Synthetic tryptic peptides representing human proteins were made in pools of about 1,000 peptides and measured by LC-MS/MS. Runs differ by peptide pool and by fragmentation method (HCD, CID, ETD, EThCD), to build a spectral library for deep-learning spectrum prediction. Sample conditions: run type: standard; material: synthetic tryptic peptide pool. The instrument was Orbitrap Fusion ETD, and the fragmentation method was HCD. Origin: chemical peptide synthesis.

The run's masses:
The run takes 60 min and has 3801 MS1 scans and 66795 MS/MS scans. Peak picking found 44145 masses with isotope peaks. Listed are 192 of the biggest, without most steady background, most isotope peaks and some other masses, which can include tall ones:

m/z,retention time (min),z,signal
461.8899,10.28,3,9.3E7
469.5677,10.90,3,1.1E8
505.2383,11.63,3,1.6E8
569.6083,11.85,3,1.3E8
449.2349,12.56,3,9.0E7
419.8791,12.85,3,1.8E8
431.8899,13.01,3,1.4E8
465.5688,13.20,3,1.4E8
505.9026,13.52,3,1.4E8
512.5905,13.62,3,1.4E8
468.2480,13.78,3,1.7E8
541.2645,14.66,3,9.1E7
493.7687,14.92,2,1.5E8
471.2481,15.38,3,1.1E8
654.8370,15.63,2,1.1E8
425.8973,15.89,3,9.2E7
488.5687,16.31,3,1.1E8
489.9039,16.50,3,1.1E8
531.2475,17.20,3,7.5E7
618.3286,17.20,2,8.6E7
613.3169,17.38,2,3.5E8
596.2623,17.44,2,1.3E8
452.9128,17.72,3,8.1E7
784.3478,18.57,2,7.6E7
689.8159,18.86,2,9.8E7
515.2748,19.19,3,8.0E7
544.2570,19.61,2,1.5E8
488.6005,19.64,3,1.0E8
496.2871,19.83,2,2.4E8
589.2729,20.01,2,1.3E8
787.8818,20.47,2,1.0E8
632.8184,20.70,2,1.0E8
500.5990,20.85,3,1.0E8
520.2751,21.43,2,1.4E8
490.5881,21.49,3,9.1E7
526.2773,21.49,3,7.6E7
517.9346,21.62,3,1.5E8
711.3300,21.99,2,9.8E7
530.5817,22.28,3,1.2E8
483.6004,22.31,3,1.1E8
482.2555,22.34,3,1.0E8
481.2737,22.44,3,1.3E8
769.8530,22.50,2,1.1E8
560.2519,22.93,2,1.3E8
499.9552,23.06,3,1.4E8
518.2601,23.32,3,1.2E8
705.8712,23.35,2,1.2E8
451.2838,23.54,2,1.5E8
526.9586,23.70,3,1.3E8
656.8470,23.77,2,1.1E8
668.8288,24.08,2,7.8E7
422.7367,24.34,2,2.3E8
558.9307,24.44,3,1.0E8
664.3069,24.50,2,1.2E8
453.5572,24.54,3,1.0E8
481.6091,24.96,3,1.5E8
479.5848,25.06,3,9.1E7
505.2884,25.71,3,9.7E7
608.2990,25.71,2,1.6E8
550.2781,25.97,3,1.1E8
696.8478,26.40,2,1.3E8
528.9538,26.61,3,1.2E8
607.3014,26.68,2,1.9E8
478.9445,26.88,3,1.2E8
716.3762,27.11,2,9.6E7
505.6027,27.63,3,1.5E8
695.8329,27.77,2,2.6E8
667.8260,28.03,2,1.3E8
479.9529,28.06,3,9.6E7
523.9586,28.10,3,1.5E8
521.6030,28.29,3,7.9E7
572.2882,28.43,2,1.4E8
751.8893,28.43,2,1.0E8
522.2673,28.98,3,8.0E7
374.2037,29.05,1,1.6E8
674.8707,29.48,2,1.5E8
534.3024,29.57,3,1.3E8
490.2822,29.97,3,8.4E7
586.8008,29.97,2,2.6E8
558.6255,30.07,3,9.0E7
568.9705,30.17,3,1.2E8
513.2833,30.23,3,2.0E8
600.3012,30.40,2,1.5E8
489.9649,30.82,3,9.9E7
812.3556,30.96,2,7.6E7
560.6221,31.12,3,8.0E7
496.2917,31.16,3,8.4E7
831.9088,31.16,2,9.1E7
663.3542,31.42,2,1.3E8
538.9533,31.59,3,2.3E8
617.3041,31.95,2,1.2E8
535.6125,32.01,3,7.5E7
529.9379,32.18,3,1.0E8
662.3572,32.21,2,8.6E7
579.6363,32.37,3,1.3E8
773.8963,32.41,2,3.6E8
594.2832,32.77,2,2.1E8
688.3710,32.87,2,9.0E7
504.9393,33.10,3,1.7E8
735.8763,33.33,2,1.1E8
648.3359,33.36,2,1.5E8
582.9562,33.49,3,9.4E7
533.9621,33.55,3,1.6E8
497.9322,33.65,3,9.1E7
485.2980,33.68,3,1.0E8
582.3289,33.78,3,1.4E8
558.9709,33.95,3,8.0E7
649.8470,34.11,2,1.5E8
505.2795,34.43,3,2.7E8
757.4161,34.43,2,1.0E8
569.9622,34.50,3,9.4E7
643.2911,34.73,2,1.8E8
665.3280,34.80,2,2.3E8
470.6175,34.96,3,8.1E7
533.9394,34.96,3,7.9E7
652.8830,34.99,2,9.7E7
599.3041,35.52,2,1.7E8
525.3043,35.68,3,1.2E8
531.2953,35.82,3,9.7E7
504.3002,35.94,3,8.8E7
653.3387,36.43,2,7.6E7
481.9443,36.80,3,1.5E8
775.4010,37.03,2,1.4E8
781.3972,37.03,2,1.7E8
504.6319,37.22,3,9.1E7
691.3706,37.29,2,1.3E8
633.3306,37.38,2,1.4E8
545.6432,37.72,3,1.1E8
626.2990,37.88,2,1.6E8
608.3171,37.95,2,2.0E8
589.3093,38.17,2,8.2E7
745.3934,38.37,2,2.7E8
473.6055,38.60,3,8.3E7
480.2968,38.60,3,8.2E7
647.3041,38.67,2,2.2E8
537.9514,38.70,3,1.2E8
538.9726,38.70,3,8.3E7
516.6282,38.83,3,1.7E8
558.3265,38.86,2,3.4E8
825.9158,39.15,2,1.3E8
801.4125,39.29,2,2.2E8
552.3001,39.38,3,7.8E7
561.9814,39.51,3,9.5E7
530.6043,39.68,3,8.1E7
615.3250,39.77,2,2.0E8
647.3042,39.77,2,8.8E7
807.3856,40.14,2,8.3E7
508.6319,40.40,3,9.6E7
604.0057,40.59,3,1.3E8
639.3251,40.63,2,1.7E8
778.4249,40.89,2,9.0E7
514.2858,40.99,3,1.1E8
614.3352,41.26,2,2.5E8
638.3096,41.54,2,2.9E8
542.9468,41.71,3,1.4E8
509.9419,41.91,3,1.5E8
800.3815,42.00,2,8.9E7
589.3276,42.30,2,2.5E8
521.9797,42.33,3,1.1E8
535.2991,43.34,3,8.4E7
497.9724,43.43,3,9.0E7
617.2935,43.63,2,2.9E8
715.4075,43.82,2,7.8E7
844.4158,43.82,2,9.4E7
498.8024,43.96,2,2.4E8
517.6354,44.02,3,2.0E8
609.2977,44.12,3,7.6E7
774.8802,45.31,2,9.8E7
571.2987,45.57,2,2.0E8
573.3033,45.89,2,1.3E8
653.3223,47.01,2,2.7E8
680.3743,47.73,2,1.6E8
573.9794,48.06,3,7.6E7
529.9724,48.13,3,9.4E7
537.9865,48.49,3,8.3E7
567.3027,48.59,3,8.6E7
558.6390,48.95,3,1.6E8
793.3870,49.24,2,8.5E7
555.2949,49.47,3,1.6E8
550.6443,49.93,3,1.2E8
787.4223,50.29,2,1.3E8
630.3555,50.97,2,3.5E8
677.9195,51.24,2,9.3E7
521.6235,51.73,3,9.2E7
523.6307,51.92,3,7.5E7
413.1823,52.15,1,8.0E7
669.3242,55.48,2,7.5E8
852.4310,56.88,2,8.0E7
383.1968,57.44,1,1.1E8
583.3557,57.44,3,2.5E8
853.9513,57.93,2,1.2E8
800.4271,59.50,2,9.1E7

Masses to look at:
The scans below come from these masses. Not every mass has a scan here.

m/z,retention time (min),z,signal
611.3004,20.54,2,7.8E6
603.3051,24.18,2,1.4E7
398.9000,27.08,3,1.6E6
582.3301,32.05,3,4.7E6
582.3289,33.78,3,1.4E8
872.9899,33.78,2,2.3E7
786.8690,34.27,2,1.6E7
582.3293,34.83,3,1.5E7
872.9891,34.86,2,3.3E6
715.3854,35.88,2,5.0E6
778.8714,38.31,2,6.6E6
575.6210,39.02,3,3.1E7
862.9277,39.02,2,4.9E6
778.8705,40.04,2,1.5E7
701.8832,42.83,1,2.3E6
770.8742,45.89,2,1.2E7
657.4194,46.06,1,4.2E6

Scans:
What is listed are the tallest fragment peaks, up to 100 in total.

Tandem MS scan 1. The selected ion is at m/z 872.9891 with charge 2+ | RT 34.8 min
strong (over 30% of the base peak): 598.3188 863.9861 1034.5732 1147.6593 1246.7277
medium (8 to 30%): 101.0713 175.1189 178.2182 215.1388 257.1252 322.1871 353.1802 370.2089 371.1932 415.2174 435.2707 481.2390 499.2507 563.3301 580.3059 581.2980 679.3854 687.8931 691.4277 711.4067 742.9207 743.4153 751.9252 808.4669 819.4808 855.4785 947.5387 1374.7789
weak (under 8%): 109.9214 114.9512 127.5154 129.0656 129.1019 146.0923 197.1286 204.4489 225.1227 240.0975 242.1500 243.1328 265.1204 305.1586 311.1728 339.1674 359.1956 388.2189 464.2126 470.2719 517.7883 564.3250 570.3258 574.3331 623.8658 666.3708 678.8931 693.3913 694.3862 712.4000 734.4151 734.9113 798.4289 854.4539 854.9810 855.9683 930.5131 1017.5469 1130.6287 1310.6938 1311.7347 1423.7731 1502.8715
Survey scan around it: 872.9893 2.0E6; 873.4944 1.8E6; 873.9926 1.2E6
Assignment: ELQQVISQQKQIFR (0.99)
Assignments:
immonium Q 101.0713
y1 175.1189
a2 215.1388
b2-H2O 225.1227
internal LQ 242.1500
b2 243.1328
internal QQ 257.1252
y2-NH3 305.1586
y2 322.1871
b3-H2O 353.1802
internal LQQ 370.2089
b3 371.1932
y3 435.2707
b4-H2O 481.2390
b4 499.2507
y8(2+) 517.7883
y4 563.3301
y4 13C 564.3250
a5 570.3258
y9(2+) 574.3331
b5-H2O 580.3059
b5-NH3 581.2980
b5 598.3188
y10(2+) 623.8658
y11-H2O(2+) 678.8931
y11-NH3(2+) 679.3854
y11(2+) 687.8931
y5 691.4277
b6-H2O 693.3913
b6-NH3 694.3862
b6 711.4067
b12(2+) 712.4000
y12-H2O(2+) 742.9207
y12-NH3(2+) 743.4153
y12(2+) 751.9252
b7 798.4289
y13(2+) 808.4669
y6 819.4808
precursor-H2O(2+) 863.9861
y7-NH3 930.5131
y7 947.5387
y8-NH3 1017.5469
y8 1034.5732
y9-NH3 1130.6287
y9 1147.6593
y10 1246.7277
b11 1310.6938
y11 1374.7789
b12 1423.7731

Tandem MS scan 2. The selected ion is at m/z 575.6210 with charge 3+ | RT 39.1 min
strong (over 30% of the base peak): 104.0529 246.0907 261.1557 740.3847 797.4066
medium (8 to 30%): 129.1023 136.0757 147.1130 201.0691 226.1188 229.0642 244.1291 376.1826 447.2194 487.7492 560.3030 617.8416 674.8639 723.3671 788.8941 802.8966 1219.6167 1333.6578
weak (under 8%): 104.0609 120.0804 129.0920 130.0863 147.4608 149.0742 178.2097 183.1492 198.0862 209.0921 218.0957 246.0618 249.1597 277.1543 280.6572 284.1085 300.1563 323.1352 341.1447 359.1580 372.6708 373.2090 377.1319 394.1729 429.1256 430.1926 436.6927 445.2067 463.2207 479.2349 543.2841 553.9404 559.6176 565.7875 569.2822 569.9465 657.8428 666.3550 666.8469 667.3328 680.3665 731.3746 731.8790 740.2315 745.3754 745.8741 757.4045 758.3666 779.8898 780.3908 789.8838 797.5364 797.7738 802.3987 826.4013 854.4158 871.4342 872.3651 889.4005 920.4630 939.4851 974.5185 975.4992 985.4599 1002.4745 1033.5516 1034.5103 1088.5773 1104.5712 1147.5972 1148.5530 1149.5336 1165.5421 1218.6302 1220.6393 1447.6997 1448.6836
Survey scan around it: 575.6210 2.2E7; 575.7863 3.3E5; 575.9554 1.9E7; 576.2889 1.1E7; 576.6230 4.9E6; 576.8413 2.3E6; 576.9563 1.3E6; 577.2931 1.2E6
Assignment: MNMNLRELYLADNK (0.99)
Assignments:
immonium M 104.0529
y1-H2O 129.1023
y1-NH3 130.0863
immonium Y 136.0757
y1 147.1130
a2 218.0957
b2-NH3 229.0642
y2-NH3 244.1291
b2 246.0907
internal LY-CO 249.1597
y2 261.1557
internal LY 277.1543
y5(2+) 280.6572
internal LAD 300.1563
y3-NH3 359.1580
y3 376.1826
b3 377.1319
y4-NH3 430.1926
b7-NH3(2+) 436.6927
b7(2+) 445.2067
y4 447.2194
internal YLAD 463.2207
y5 560.3030
precursor-NH3(3+) 569.9465
y10(2+) 617.8416
y11(2+) 674.8639
y6 723.3671
y12-H2O(2+) 731.3746
y12-NH3(2+) 731.8790
y12(2+) 740.3847
y13-NH3(2+) 788.8941
y13(2+) 797.4066
b7 889.4005
b8-NH3 985.4599
y9-NH3 1104.5712
b9 1165.5421

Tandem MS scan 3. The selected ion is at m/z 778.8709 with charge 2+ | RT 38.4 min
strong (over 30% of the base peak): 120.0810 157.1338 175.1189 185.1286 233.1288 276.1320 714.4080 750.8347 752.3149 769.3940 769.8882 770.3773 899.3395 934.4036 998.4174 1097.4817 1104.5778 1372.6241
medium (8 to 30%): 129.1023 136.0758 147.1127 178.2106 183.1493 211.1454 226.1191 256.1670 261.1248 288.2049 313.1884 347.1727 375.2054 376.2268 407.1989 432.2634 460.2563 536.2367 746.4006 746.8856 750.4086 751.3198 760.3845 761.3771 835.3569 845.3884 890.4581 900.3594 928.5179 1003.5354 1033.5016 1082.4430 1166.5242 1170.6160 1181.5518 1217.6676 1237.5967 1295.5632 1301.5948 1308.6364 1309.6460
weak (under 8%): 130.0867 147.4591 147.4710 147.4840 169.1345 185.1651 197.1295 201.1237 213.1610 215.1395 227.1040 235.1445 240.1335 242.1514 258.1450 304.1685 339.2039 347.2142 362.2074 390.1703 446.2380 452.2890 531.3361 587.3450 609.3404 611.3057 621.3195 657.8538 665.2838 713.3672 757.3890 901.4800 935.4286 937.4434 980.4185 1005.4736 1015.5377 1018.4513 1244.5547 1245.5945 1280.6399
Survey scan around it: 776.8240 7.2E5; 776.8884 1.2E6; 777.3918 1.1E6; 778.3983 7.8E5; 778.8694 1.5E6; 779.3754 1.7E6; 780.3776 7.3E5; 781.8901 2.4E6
Assignment: AIAGFVVM(+15.99)SEEMEK (0.99)
Assignments:
immonium F 120.0810
y1-H2O 129.1023
y1-NH3 130.0867
y1 147.1127
a2 157.1338
b2 185.1286
internal IAG 242.1514
b3 256.1670
y2-H2O 258.1450
internal AGF 276.1320
internal GFV 304.1685
b4 313.1884
internal AGFV 375.2054
y3-NH3 390.1703
y3 407.1989
a5 432.2634
b5 460.2563
y4 536.2367
y5 665.2838
y6 752.3149
y7-CH4SO 835.3569
y7 899.3395
y8-H2O 980.4185
y8 998.4174
y9-CH4SO 1033.5016
y9 1097.4817
y10 1244.5547
y11 1301.5948
y12 1372.6241
Likely interfering peptide: GAPIITLGKNWTER (2+), giving y1 175.1189, b3 226.1191, b4 339.2039, b5 452.2890, y7 890.4581, y8 1003.5354, y9 1104.5778, y10 1217.6676

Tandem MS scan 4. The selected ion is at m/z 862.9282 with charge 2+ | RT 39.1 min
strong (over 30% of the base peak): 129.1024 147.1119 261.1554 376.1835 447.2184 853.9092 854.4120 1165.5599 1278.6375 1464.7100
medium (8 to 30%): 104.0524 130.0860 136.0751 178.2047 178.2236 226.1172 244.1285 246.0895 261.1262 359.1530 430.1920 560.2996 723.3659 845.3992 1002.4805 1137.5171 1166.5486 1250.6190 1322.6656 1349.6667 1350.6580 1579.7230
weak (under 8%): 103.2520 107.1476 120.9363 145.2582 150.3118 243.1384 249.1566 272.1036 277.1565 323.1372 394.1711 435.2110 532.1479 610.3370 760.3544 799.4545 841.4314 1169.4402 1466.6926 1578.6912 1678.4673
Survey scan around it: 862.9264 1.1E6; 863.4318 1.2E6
Same neutral mass as scan 2, in a different charge state and at about the same time. The peaks in common include scan 2's b2, b9, y1, y2, y3, y4, y5 and y6.
Assignment: MNMNLRELYLADNK (0.99)
Assignments:
immonium M 104.0524
y1-H2O 129.1024
y1-NH3 130.0860
immonium Y 136.0751
y1 147.1119
y2-NH3 244.1285
b2 246.0895
internal LY-CO 249.1566
y2 261.1554
internal LY 277.1565
y3-NH3 359.1530
y3 376.1835
y4-NH3 430.1920
y4 447.2184
y5 560.2996
y6 723.3659
b6 760.3544
precursor-H2O(2+) 853.9092
precursor-NH3(2+) 854.4120
b8 1002.4805
b9 1165.5599
b9 13C 1166.5486
a10 1250.6190
b10 1278.6375
b11 1349.6667
b11 13C 1350.6580
b12 1464.7100

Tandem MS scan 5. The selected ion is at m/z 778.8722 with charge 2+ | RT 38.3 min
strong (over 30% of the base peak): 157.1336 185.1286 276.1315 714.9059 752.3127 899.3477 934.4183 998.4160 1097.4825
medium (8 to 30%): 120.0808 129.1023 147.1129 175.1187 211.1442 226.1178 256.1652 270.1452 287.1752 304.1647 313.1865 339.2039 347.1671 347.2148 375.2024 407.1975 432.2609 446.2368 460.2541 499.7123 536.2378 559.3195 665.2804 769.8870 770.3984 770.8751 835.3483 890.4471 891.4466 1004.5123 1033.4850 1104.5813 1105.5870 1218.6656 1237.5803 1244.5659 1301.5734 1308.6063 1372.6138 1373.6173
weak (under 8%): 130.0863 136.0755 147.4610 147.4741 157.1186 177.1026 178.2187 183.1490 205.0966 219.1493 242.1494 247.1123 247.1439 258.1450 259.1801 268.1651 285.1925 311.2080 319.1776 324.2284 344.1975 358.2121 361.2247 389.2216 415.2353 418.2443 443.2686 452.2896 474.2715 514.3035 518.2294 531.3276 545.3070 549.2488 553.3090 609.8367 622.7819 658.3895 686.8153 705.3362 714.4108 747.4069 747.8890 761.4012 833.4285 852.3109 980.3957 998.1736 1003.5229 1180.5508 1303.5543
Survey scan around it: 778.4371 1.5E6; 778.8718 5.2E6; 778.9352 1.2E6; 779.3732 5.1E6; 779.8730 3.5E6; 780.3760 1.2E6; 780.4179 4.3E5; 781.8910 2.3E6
The same precursor as scan 3 and at about the same time. The peaks in common include scan 3's y5, y6, y7, y8, y9, y10, y11 and y12.
Assignment: AIAGFVVM(+15.99)SEEMEK (0.99)
Assignments:
immonium F 120.0808
y1-H2O 129.1023
y1-NH3 130.0863
y1 147.1129
a2 157.1336
internal GF-CO 177.1026
b2 185.1286
internal GF 205.0966
internal FV-CO 219.1493
internal IAG 242.1494
internal VM(+15.99) 247.1123
internal FV 247.1439
b3 256.1652
y2-H2O 258.1450
internal AGF 276.1315
a4 285.1925
b4 313.1865
internal AGFV 375.2024
internal IAGF 389.2216
y3 407.1975
a5 432.2609
b5 460.2541
y8(2+) 499.7123
y4-H2O 518.2294
a6 531.3276
y4 536.2378
y9(2+) 549.2488
b6 559.3195
y10(2+) 622.7819
b7 658.3895
y5 665.2804
y12(2+) 686.8153
y6 752.3127
y7-CH4SO 835.3483
y7 899.3477
y8-CH4SO 934.4183
y8-H2O 980.3957
y8 998.4160
y9-CH4SO 1033.4850
y9 1097.4825
y10-CH4SO 1180.5508
y11-CH4SO 1237.5803
y10 1244.5659
y11 1301.5734
y12-CH4SO 1308.6063
y12 1372.6138
y12 13C 1373.6173
Likely interfering peptide: GAPIITLGKNWTER (2+), giving y1 175.1187, b3 226.1178, y2 304.1647, b4 339.2039, b5 452.2896, y5 705.3362, y6 833.4285, y7 890.4471, y8 1003.5229, y9 1104.5813

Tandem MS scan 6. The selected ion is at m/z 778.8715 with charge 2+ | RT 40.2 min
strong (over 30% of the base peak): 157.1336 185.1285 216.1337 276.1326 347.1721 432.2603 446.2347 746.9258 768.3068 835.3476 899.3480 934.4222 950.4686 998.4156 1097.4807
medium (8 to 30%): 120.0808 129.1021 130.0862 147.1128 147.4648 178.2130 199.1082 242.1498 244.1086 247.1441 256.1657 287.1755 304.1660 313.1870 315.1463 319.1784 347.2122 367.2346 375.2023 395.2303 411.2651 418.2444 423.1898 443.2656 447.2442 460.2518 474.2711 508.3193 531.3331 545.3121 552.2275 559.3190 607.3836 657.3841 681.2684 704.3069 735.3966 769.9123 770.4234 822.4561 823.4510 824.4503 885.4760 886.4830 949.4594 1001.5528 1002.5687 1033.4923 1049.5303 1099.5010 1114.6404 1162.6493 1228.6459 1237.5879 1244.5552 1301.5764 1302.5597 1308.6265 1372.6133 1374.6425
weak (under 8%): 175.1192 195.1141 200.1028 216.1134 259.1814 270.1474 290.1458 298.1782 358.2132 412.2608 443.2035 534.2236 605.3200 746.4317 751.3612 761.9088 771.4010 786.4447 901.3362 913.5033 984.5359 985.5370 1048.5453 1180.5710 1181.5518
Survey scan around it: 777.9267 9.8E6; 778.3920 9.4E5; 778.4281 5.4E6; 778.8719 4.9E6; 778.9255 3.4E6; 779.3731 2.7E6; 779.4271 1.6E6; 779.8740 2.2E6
The same precursor as scan 3, but 2 min later. A modification may sit on another residue here, which would move the fragments between the two sites. The peaks in common include that scan's b5, y1, y7, y8, y9, y10, y11 and y12.
Assignment: AIAGFVVMSEEM(+15.99)EK (0.99)
Assignments:
immonium F 120.0808
y1-H2O 129.1021
y1-NH3 130.0862
y1 147.1128
a2 157.1336
b2 185.1285
internal IAG 242.1498
b3 256.1657
internal AGF 276.1326
internal GFV 304.1660
b4 313.1870
internal AGFV 375.2023
y3 423.1898
a5 432.2603
b5 460.2518
a6 531.3331
y4-H2O 534.2236
y4 552.2275
b6 559.3190
y5 681.2684
y6-CH4SO 704.3069
y6 768.3068
y7-CH4SO 835.3476
y7 899.3480
y8-CH4SO 934.4222
y8 998.4156
y9-CH4SO 1033.4923
y9 1097.4807
y11-CH4SO 1237.5879
y10 1244.5552
y11 1301.5764
y11 13C 1302.5597
y12-CH4SO 1308.6265
y12 1372.6133

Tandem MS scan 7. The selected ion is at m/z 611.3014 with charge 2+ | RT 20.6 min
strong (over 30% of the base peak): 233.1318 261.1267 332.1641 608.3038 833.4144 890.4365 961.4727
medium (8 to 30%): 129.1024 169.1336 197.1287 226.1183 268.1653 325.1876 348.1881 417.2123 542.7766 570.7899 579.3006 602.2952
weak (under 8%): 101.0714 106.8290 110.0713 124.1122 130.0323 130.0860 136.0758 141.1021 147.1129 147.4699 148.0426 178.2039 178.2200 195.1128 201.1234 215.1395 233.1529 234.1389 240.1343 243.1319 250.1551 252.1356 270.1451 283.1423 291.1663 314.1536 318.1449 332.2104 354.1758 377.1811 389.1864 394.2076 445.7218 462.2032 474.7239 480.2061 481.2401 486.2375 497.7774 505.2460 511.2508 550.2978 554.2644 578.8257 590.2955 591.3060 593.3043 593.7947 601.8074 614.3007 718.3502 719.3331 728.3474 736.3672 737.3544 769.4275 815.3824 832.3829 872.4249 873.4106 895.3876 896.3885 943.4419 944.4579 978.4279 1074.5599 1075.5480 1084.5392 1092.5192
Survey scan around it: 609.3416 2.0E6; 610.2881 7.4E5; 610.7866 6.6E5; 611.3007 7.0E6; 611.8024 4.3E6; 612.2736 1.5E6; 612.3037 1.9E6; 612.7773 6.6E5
Assignment: M(+15.99)LAGPQPYGGSK (0.99)
Assignments:
immonium Q 101.0714
y1-H2O 129.1024
y1-NH3 130.0860
immonium Y 136.0758
y1 147.1129
b2-CH4SO 197.1287
internal PQ 226.1183
a2 233.1318
a2 13C 234.1389
b2 261.1267
b3-CH4SO 268.1653
internal GPQ 283.1423
y3 291.1663
b3-H2O 314.1536
internal PYG 318.1449
b4-CH4SO 325.1876
b3 332.1641
y4 348.1881
internal AGPQ 354.1758
b4 389.1864
y8(2+) 417.2123
y9(2+) 445.7218
internal PYGGS 462.2032
y10(2+) 481.2401
b5 486.2375
y5 511.2508
b6-CH4SO 550.2978
precursor-CH4SO(2+) 579.3006
y6-H2O 590.2955
y6-H2O 13C 591.3060
precursor-H2O(2+) 602.2952
y6 608.3038
b6 614.3007
y7-H2O 718.3502
y7-NH3 719.3331
y7 736.3672
y8 833.4144
y9-H2O 872.4249
y9-NH3 873.4106
y9 890.4365
y10 961.4727
y11 1074.5599
y11 13C 1075.5480

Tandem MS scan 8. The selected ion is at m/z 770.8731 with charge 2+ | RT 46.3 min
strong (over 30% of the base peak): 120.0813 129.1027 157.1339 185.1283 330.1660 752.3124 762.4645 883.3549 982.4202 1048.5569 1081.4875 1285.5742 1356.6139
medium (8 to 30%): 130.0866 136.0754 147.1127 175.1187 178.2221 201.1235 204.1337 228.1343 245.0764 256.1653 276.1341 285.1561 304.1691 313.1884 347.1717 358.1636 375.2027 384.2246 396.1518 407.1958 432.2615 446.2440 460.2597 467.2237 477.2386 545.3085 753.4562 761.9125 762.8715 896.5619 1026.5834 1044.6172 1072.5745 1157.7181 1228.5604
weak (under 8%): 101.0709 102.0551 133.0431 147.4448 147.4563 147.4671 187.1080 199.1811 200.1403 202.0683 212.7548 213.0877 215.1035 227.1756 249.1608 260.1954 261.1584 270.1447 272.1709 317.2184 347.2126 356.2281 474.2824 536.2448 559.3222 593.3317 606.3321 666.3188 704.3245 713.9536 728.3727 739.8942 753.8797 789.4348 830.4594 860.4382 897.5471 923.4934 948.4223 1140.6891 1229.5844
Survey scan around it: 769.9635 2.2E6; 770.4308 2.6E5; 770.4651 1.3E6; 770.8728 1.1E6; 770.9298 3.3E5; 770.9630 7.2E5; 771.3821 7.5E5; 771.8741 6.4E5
Compared with scan 3, the neutral mass is about 16.00 Da lighter. Shared peaks include scan 3's b2, b3, b4, b5, y1, y3, y4 and y6. Shifted by that mass: scan 3's y7 to 883.3549, y8 to 982.4202, y9 to 1081.4875, y10 to 1228.5604, y11 to 1285.5742.
Assignment: AIAGFVVMSEEMEK (0.99)
Assignments:
immonium E 102.0551
immonium F 120.0813
y1-H2O 129.1027
y1-NH3 130.0866
y1 147.1127
a2 157.1339
b2 185.1283
b3 256.1653
internal AGF 276.1341
internal GFV 304.1691
b4 313.1884
internal AGFV 375.2027
y3 407.1958
a5 432.2615
b5 460.2597
y4 536.2448
b6 559.3222
y6 752.3124
b8 789.4348
y7 883.3549
y8 982.4202
y9 1081.4875
y10 1228.5604
y10 13C 1229.5844
y11 1285.5742
y12 1356.6139

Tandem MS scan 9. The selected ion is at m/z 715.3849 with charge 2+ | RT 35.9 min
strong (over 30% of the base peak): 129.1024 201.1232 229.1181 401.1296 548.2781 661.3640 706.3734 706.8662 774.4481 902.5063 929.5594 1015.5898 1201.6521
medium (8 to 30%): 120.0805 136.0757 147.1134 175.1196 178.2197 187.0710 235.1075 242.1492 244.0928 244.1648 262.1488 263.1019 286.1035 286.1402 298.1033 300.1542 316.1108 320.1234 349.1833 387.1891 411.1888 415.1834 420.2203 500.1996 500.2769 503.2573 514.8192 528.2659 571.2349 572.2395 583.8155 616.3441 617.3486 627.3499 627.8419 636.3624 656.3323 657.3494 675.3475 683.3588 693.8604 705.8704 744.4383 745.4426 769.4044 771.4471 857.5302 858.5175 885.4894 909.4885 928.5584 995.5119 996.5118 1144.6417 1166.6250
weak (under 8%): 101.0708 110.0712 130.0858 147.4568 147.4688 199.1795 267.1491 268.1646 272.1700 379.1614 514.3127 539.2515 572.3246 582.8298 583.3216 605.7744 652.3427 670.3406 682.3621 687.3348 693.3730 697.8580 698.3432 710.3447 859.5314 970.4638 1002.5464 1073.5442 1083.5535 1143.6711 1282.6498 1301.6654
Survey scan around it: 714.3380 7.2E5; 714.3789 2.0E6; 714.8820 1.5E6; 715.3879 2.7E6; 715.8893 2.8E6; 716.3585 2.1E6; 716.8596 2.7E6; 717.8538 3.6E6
Assignment: VEGELQLIQASSR (0.99)
Assignments:
immonium Q 101.0708
y1 175.1196
internal EG 187.0710
a2 201.1232
b2 229.1181
internal LQ 242.1492
y2 262.1488
b3 286.1402
internal EGE-H2O 298.1033
internal GEL 300.1542
internal EGE 316.1108
y3 349.1833
a4 387.1891
b4 415.1834
y4 420.2203
a5 500.2769
b5 528.2659
y5 548.2781
b6 656.3323
y6 661.3640
precursor-H2O(2+) 706.3734
precursor-NH3(2+) 706.8662
b7 769.4044
y7 774.4481
y8-NH3 885.4894
y8 902.5063
y9 1015.5898
y10 1144.6417
y11 1201.6521

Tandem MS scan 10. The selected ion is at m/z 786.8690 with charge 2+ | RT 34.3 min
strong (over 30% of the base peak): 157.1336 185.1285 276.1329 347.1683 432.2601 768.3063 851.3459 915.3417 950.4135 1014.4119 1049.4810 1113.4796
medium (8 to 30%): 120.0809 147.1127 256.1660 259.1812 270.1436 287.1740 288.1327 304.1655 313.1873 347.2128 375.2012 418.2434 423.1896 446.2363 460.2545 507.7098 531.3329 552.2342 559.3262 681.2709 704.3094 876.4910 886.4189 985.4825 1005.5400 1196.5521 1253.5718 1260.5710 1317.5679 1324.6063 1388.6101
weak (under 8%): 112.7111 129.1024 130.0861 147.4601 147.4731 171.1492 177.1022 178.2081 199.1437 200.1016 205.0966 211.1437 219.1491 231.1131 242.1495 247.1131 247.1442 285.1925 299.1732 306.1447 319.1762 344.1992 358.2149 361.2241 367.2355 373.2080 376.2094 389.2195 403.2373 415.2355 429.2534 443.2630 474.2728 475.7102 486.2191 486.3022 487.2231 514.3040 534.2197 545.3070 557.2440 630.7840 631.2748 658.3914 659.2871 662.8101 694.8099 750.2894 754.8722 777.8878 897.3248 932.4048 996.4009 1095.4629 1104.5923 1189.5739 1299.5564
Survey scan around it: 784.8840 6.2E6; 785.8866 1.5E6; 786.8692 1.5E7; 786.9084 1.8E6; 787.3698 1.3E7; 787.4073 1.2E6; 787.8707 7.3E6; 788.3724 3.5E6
Relative to scan 5, this peptide measures about 15.99 Da heavier. The peaks in common include scan 5's b2, b3, b4, b5, b6, b7 and y1. Shifted by that mass: that scan's y3 to 423.1896, y4 to 552.2342, y5 to 681.2709, y6 to 768.3063, y7 to 915.3417.
Assignment: AIAGFVVM(+15.99)SEEM(+15.99)EK (0.99)
Assignments:
immonium F 120.0809
y1-H2O 129.1024
y1-NH3 130.0861
y1 147.1127
a2 157.1336
internal VV-CO 171.1492
internal GF-CO 177.1022
b2 185.1285
internal VV 199.1437
internal GF 205.0966
internal FV-CO 219.1491
internal IAG 242.1495
internal VM(+15.99) 247.1131
internal FV 247.1442
b3 256.1660
internal AGF 276.1329
a4 285.1925
internal GFV 304.1655
b4 313.1873
internal AGFV 375.2012
internal AGFV 13C 376.2094
internal IAGF 389.2195
internal GFVV 403.2373
y3 423.1896
a5 432.2601
b5 460.2545
y8-CH4SO(2+) 475.7102
y8(2+) 507.7098
a6 531.3329
y4-H2O 534.2197
y4 552.2342
y9(2+) 557.2440
b6 559.3262
y10(2+) 630.7840
y10(2+) 13C 631.2748
b7 658.3914
y11(2+) 659.2871
y12-CH4SO(2+) 662.8101
y5 681.2709
y12(2+) 694.8099
y6-CH4SO 704.3094
y6-H2O 750.2894
precursor-CH4SO(2+) 754.8722
y6 768.3063
y7-CH4SO 851.3459
y7-H2O 897.3248
y7 915.3417
y8-CH4SO 950.4135
y8-H2O 996.4009
y8 1014.4119
y9-CH4SO 1049.4810
y9-H2O 1095.4629
y9 1113.4796
y10-CH4SO 1196.5521
y11-CH4SO 1253.5718
y11-H2O 1299.5564
y11 1317.5679
y12-CH4SO 1324.6063
y12 1388.6101

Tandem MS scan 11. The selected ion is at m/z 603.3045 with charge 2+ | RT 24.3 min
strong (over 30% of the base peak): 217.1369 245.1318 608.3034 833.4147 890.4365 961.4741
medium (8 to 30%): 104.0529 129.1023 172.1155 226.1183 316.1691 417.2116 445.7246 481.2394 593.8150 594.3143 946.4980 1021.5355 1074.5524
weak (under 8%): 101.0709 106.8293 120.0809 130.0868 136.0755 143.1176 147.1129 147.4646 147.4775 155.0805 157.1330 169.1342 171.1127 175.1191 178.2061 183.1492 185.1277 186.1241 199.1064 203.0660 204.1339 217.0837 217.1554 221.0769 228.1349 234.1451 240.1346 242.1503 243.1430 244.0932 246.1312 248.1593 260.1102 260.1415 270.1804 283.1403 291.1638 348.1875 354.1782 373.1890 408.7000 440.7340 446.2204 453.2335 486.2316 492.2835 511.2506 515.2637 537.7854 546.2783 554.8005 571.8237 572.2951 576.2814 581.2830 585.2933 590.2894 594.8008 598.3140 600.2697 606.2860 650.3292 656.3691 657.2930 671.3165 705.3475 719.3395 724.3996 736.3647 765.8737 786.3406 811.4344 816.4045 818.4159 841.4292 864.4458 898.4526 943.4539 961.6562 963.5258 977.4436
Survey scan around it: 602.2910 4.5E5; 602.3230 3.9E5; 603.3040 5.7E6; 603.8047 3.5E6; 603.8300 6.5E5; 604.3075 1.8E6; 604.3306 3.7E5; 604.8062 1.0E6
Relative to scan 7, the neutral mass is about 15.99 Da lighter. Recurring here: scan 7's y7, y8, y8(2+), y9, y9(2+), y10, y10(2+) and y11. Moved by the same mass: that scan's b2 to 245.1318, b3 to 316.1691, b4 to 373.1890.
Assignment: MLAGPQPYGGSK (0.99)
Assignments:
immonium Q 101.0709
immonium M 104.0529
y1-H2O 129.1023
y1-NH3 130.0868
immonium Y 136.0755
y1 147.1129
internal GP 155.0805
internal LA-CO 157.1330
internal LA 185.1277
a2 217.1369
internal PQ 226.1183
y2 234.1451
internal LAG 242.1503
b2 245.1318
b2 13C 246.1312
internal GPQ 283.1403
y3 291.1638
b3 316.1691
y4 348.1875
internal AGPQ 354.1782
b4 373.1890
y8-NH3(2+) 408.7000
y8(2+) 417.2116
y9(2+) 445.7246
y9(2+) 13C 446.2204
y10(2+) 481.2394
internal PQPY 486.2316
y5 511.2506
y11(2+) 537.7854
y6-H2O 590.2894
internal PQPYGG 600.2697
y6 608.3034
y7-NH3 719.3395
y7 736.3647
y8 833.4147
y9 890.4365
y10 961.4741
y11 1074.5524

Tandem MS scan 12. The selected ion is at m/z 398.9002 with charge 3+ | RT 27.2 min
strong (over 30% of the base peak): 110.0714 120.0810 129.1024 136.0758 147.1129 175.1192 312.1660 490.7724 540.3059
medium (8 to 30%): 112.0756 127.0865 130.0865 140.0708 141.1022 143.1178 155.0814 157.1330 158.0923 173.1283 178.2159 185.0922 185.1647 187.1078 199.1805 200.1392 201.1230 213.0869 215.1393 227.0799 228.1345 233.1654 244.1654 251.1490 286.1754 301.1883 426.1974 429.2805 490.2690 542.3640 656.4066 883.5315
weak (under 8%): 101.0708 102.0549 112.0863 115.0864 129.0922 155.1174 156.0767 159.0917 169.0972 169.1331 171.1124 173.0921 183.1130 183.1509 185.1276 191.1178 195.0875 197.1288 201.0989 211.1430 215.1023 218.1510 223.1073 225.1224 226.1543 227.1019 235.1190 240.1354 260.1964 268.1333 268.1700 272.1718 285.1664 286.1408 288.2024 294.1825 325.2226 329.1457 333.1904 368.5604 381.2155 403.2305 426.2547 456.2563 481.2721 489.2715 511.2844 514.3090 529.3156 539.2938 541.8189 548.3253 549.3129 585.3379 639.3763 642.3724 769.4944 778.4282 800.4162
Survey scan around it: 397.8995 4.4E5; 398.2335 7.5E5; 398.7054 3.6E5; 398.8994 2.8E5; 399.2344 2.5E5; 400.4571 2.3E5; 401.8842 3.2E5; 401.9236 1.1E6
Assignment: PDVNLNLKGPK (0.99)
Assignments:
y1-H2O 129.1024
y1-NH3 130.0865
y1 147.1129
a2 185.0922
b2 213.0869
y4(2+) 215.1393
y2-H2O 226.1543
y2 244.1654
y3 301.1883
internal DVN 329.1457
b4 426.1974
y4 429.2805
y10-H2O(2+) 540.3059
y5 542.3640
y10(2+) 549.3129
y6-NH3 639.3763
y6 656.4066
y7 769.4944
y8 883.5315

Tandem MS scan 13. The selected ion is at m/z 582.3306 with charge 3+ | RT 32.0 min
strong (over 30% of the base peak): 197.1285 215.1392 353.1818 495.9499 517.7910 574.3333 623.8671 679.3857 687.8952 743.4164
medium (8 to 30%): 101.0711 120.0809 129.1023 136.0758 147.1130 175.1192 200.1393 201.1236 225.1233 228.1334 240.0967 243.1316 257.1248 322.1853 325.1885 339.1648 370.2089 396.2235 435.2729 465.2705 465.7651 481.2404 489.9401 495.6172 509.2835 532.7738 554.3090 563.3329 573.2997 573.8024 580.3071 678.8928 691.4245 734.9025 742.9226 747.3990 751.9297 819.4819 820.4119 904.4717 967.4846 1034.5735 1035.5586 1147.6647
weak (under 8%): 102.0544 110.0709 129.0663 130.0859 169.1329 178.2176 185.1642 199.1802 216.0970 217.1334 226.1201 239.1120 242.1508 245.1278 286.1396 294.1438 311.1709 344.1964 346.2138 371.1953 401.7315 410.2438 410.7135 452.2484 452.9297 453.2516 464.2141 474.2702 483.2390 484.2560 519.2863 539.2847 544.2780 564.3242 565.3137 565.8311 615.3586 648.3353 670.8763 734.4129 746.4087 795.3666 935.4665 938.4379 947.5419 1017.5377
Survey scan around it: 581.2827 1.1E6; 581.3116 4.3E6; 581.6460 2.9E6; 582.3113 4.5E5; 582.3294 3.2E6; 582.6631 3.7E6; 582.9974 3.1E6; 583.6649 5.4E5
Same neutral mass as scan 1, in a different charge state, but 3 min earlier. Recurring here: scan 1's y7, y8, y8(2+), y9, y9(2+), y10(2+), y11(2+) and y12(2+).
Assignment: ELQQVISQQKQIFR (0.99)
Assignments:
immonium Q 101.0711
a1 102.0544
immonium F 120.0809
y1 175.1192
internal QV-CO 200.1393
internal IS 201.1236
a2 215.1392
internal SQ 216.0970
b2-H2O 225.1233
internal QV 228.1334
internal LQ 242.1508
b2 243.1316
internal QQ 257.1248
y2 322.1853
y5(2+) 346.2138
b3-H2O 353.1818
internal LQQ 370.2089
b3 371.1953
y6-NH3(2+) 401.7315
y6(2+) 410.2438
y3 435.2729
y7-NH3(2+) 465.7651
y7(2+) 474.2702
b4-H2O 481.2404
y8-NH3(2+) 509.2835
y8(2+) 517.7910
y4 563.3329
y9-NH3(2+) 565.8311
y9(2+) 574.3333
b5-H2O 580.3071
y10-NH3(2+) 615.3586
y10(2+) 623.8671
y11-H2O(2+) 678.8928
y11-NH3(2+) 679.3857
y11(2+) 687.8952
y5 691.4245
y12-H2O(2+) 742.9226
y12-NH3(2+) 743.4164
y12(2+) 751.9297
y6 819.4819
y7 947.5419
y8-NH3 1017.5377
y8 1034.5735
y9 1147.6647

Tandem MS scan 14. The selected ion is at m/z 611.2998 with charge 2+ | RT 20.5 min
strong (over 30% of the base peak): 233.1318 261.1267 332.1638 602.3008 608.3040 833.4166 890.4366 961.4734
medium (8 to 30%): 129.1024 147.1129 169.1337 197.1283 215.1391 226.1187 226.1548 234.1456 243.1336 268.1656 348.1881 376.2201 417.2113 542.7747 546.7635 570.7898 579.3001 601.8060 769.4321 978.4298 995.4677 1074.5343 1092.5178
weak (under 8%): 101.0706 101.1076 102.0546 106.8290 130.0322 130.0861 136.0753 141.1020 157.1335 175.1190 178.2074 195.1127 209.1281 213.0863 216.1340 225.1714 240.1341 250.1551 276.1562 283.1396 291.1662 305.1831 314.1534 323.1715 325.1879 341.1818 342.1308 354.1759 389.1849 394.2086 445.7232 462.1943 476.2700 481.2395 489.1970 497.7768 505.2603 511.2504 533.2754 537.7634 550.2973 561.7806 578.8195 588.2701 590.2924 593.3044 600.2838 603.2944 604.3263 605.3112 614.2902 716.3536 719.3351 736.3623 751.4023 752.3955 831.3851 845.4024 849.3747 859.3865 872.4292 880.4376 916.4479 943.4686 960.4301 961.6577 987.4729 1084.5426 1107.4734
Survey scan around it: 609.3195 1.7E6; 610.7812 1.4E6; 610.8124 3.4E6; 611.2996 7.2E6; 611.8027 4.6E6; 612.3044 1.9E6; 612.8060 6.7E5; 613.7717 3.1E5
The same precursor as scan 7 and at about the same time. Recurring here: that scan's y6, y7, y8, y8(2+), y9, y9(2+), y10 and y10(2+).
Assignment: M(+15.99)LAGPQPYGGSK (0.99)
Assignments:
immonium Q 101.0706
immonium K 101.1076
y1-H2O 129.1024
y1-NH3 130.0861
immonium Y 136.0753
y1 147.1129
b2-CH4SO 197.1283
y2-H2O 216.1340
internal PQ 226.1187
a2 233.1318
y2 234.1456
b2 261.1267
b3-CH4SO 268.1656
internal GPQ 283.1396
y3 291.1662
b3-H2O 314.1534
internal PQP 323.1715
b4-CH4SO 325.1879
b3 332.1638
y4 348.1881
internal AGPQ 354.1759
b4 389.1849
y8(2+) 417.2113
y9(2+) 445.7232
internal PYGGS 462.1943
y10(2+) 481.2395
y5 511.2504
b6-CH4SO 550.2973
precursor-CH4SO(2+) 579.3001
y6-H2O 590.2924
internal PQPYGG 600.2838
precursor-H2O(2+) 602.3008
y6 608.3040
b6 614.2902
y7-NH3 719.3351
y7 736.3623
y8 833.4166
y9-H2O 872.4292
y9 890.4366
y10-H2O 943.4686
y10 961.4734

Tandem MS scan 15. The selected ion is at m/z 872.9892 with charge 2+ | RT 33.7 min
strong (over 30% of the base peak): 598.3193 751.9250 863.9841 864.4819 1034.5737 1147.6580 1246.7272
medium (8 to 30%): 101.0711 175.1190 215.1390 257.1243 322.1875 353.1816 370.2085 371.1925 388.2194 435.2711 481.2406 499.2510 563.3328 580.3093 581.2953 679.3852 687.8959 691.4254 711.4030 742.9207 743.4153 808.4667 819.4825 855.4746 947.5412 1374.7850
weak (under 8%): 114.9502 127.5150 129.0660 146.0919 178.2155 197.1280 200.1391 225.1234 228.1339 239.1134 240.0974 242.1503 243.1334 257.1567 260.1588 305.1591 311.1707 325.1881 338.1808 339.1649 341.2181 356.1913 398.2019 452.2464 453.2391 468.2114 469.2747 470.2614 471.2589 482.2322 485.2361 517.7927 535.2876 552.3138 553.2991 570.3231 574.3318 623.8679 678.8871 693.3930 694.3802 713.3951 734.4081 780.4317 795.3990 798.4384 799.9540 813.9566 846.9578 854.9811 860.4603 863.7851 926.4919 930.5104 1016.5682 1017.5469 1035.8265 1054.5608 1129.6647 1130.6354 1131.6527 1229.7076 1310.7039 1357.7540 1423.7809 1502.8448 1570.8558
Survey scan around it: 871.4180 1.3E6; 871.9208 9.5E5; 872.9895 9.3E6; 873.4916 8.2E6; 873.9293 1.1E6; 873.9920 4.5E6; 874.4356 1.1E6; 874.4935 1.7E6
Same precursor as scan 1. Shared peaks include scan 1's y9, y9(2+), y10, y10(2+), y11, y11(2+), y12(2+) and y13(2+).
Assignment: ELQQVISQQKQIFR (0.99)
Assignments:
immonium Q 101.0711
y1 175.1190
internal QV-CO 200.1391
a2 215.1390
b2-H2O 225.1234
internal QV 228.1339
internal LQ 242.1503
b2 243.1334
internal QQ 257.1243
internal QK 257.1567
y2-NH3 305.1591
y2 322.1875
internal QVI 341.2181
b3-H2O 353.1816
internal QQV 356.1913
internal LQQ 370.2085
b3 371.1925
y3 435.2711
internal LQQV 469.2747
a4 471.2589
b4-H2O 481.2406
b4 499.2510
y8(2+) 517.7927
y4 563.3328
a5 570.3231
y9(2+) 574.3318
b5-H2O 580.3093
b5-NH3 581.2953
b5 598.3193
y10(2+) 623.8679
y11-H2O(2+) 678.8871
y11-NH3(2+) 679.3852
y11(2+) 687.8959
y5 691.4254
b6-H2O 693.3930
b6-NH3 694.3802
b6 711.4030
y12-H2O(2+) 742.9207
y12-NH3(2+) 743.4153
y12(2+) 751.9250
b7-H2O 780.4317
b7 798.4384
y13-NH3(2+) 799.9540
y13(2+) 808.4667
y6 819.4825
precursor-H2O(2+) 863.9841
precursor-NH3(2+) 864.4819
b8 926.4919
y7-NH3 930.5104
y7 947.5412
y8-H2O 1016.5682
y8-NH3 1017.5469
y8 1034.5737
b9 1054.5608
y9-NH3 1130.6354
y9-NH3 13C 1131.6527
y9 1147.6580
y10-NH3 1229.7076
y10 1246.7272
b11 1310.7039
y11-NH3 1357.7540
y11 1374.7850
b12 1423.7809
y12 1502.8448
b13 1570.8558

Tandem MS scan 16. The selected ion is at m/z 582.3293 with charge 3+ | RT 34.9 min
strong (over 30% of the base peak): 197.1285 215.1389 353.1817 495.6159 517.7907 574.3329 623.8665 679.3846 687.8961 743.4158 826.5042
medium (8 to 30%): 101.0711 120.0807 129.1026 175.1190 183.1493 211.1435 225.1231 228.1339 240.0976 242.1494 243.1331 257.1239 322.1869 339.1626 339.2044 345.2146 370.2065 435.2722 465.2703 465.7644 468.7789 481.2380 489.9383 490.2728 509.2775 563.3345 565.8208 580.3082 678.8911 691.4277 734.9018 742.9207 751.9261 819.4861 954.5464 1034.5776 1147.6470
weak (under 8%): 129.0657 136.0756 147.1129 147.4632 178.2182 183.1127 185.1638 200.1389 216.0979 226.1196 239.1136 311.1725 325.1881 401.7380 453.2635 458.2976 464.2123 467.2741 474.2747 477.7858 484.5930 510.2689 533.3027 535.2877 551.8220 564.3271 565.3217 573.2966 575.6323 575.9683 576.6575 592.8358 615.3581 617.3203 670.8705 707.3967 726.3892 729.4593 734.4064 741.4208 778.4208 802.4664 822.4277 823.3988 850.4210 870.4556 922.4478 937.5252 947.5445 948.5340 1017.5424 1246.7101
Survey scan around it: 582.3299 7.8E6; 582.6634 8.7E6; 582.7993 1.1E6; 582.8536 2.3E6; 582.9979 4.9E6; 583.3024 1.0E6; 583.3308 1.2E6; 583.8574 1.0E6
The same neutral mass as scan 15, at another charge. The peaks in common include scan 15's y7, y8, y8(2+), y9, y9(2+), y10(2+), y11(2+) and y12(2+).
Assignment: ELQQVISQQKQIFR (0.99)
Assignments:
immonium Q 101.0711
immonium F 120.0807
y1 175.1190
internal QV-CO 200.1389
a2 215.1389
internal SQ 216.0979
b2-H2O 225.1231
internal QV 228.1339
internal LQ 242.1494
b2 243.1331
internal QQ 257.1239
y2 322.1869
b3-H2O 353.1817
internal LQQ 370.2065
y6-NH3(2+) 401.7380
y3 435.2722
y7-NH3(2+) 465.7644
y7(2+) 474.2747
b4-H2O 481.2380
y8-NH3(2+) 509.2775
y8(2+) 517.7907
y4 563.3345
y9-H2O(2+) 565.3217
y9-NH3(2+) 565.8208
y9(2+) 574.3329
precursor-NH3(3+) 576.6575
b5-H2O 580.3082
y10-NH3(2+) 615.3581
y10(2+) 623.8665
y11-H2O(2+) 678.8911
y11-NH3(2+) 679.3846
y11(2+) 687.8961
y5 691.4277
y12-H2O(2+) 742.9207
y12-NH3(2+) 743.4158
y12(2+) 751.9261
y6-NH3 802.4664
y6 819.4861
y7 947.5445
y7 13C 948.5340
y8-NH3 1017.5424
y8 1034.5776
y9 1147.6470

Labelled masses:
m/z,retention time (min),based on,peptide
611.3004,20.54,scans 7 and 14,M(+15.99)LAGPQPYGGSK
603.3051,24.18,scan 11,MLAGPQPYGGSK
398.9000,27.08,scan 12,PDVNLNLKGPK
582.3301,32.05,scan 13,ELQQVISQQKQIFR
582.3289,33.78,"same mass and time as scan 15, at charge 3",ELQQVISQQKQIFR
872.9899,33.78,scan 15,ELQQVISQQKQIFR
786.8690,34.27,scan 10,AIAGFVVM(+15.99)SEEM(+15.99)EK
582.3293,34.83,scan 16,ELQQVISQQKQIFR
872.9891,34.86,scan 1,ELQQVISQQKQIFR
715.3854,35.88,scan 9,VEGELQLIQASSR
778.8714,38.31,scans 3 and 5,AIAGFVVM(+15.99)SEEMEK
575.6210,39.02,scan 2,MNMNLRELYLADNK
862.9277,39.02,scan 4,MNMNLRELYLADNK
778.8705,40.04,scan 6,AIAGFVVMSEEM(+15.99)EK
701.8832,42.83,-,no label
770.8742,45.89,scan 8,AIAGFVVMSEEMEK
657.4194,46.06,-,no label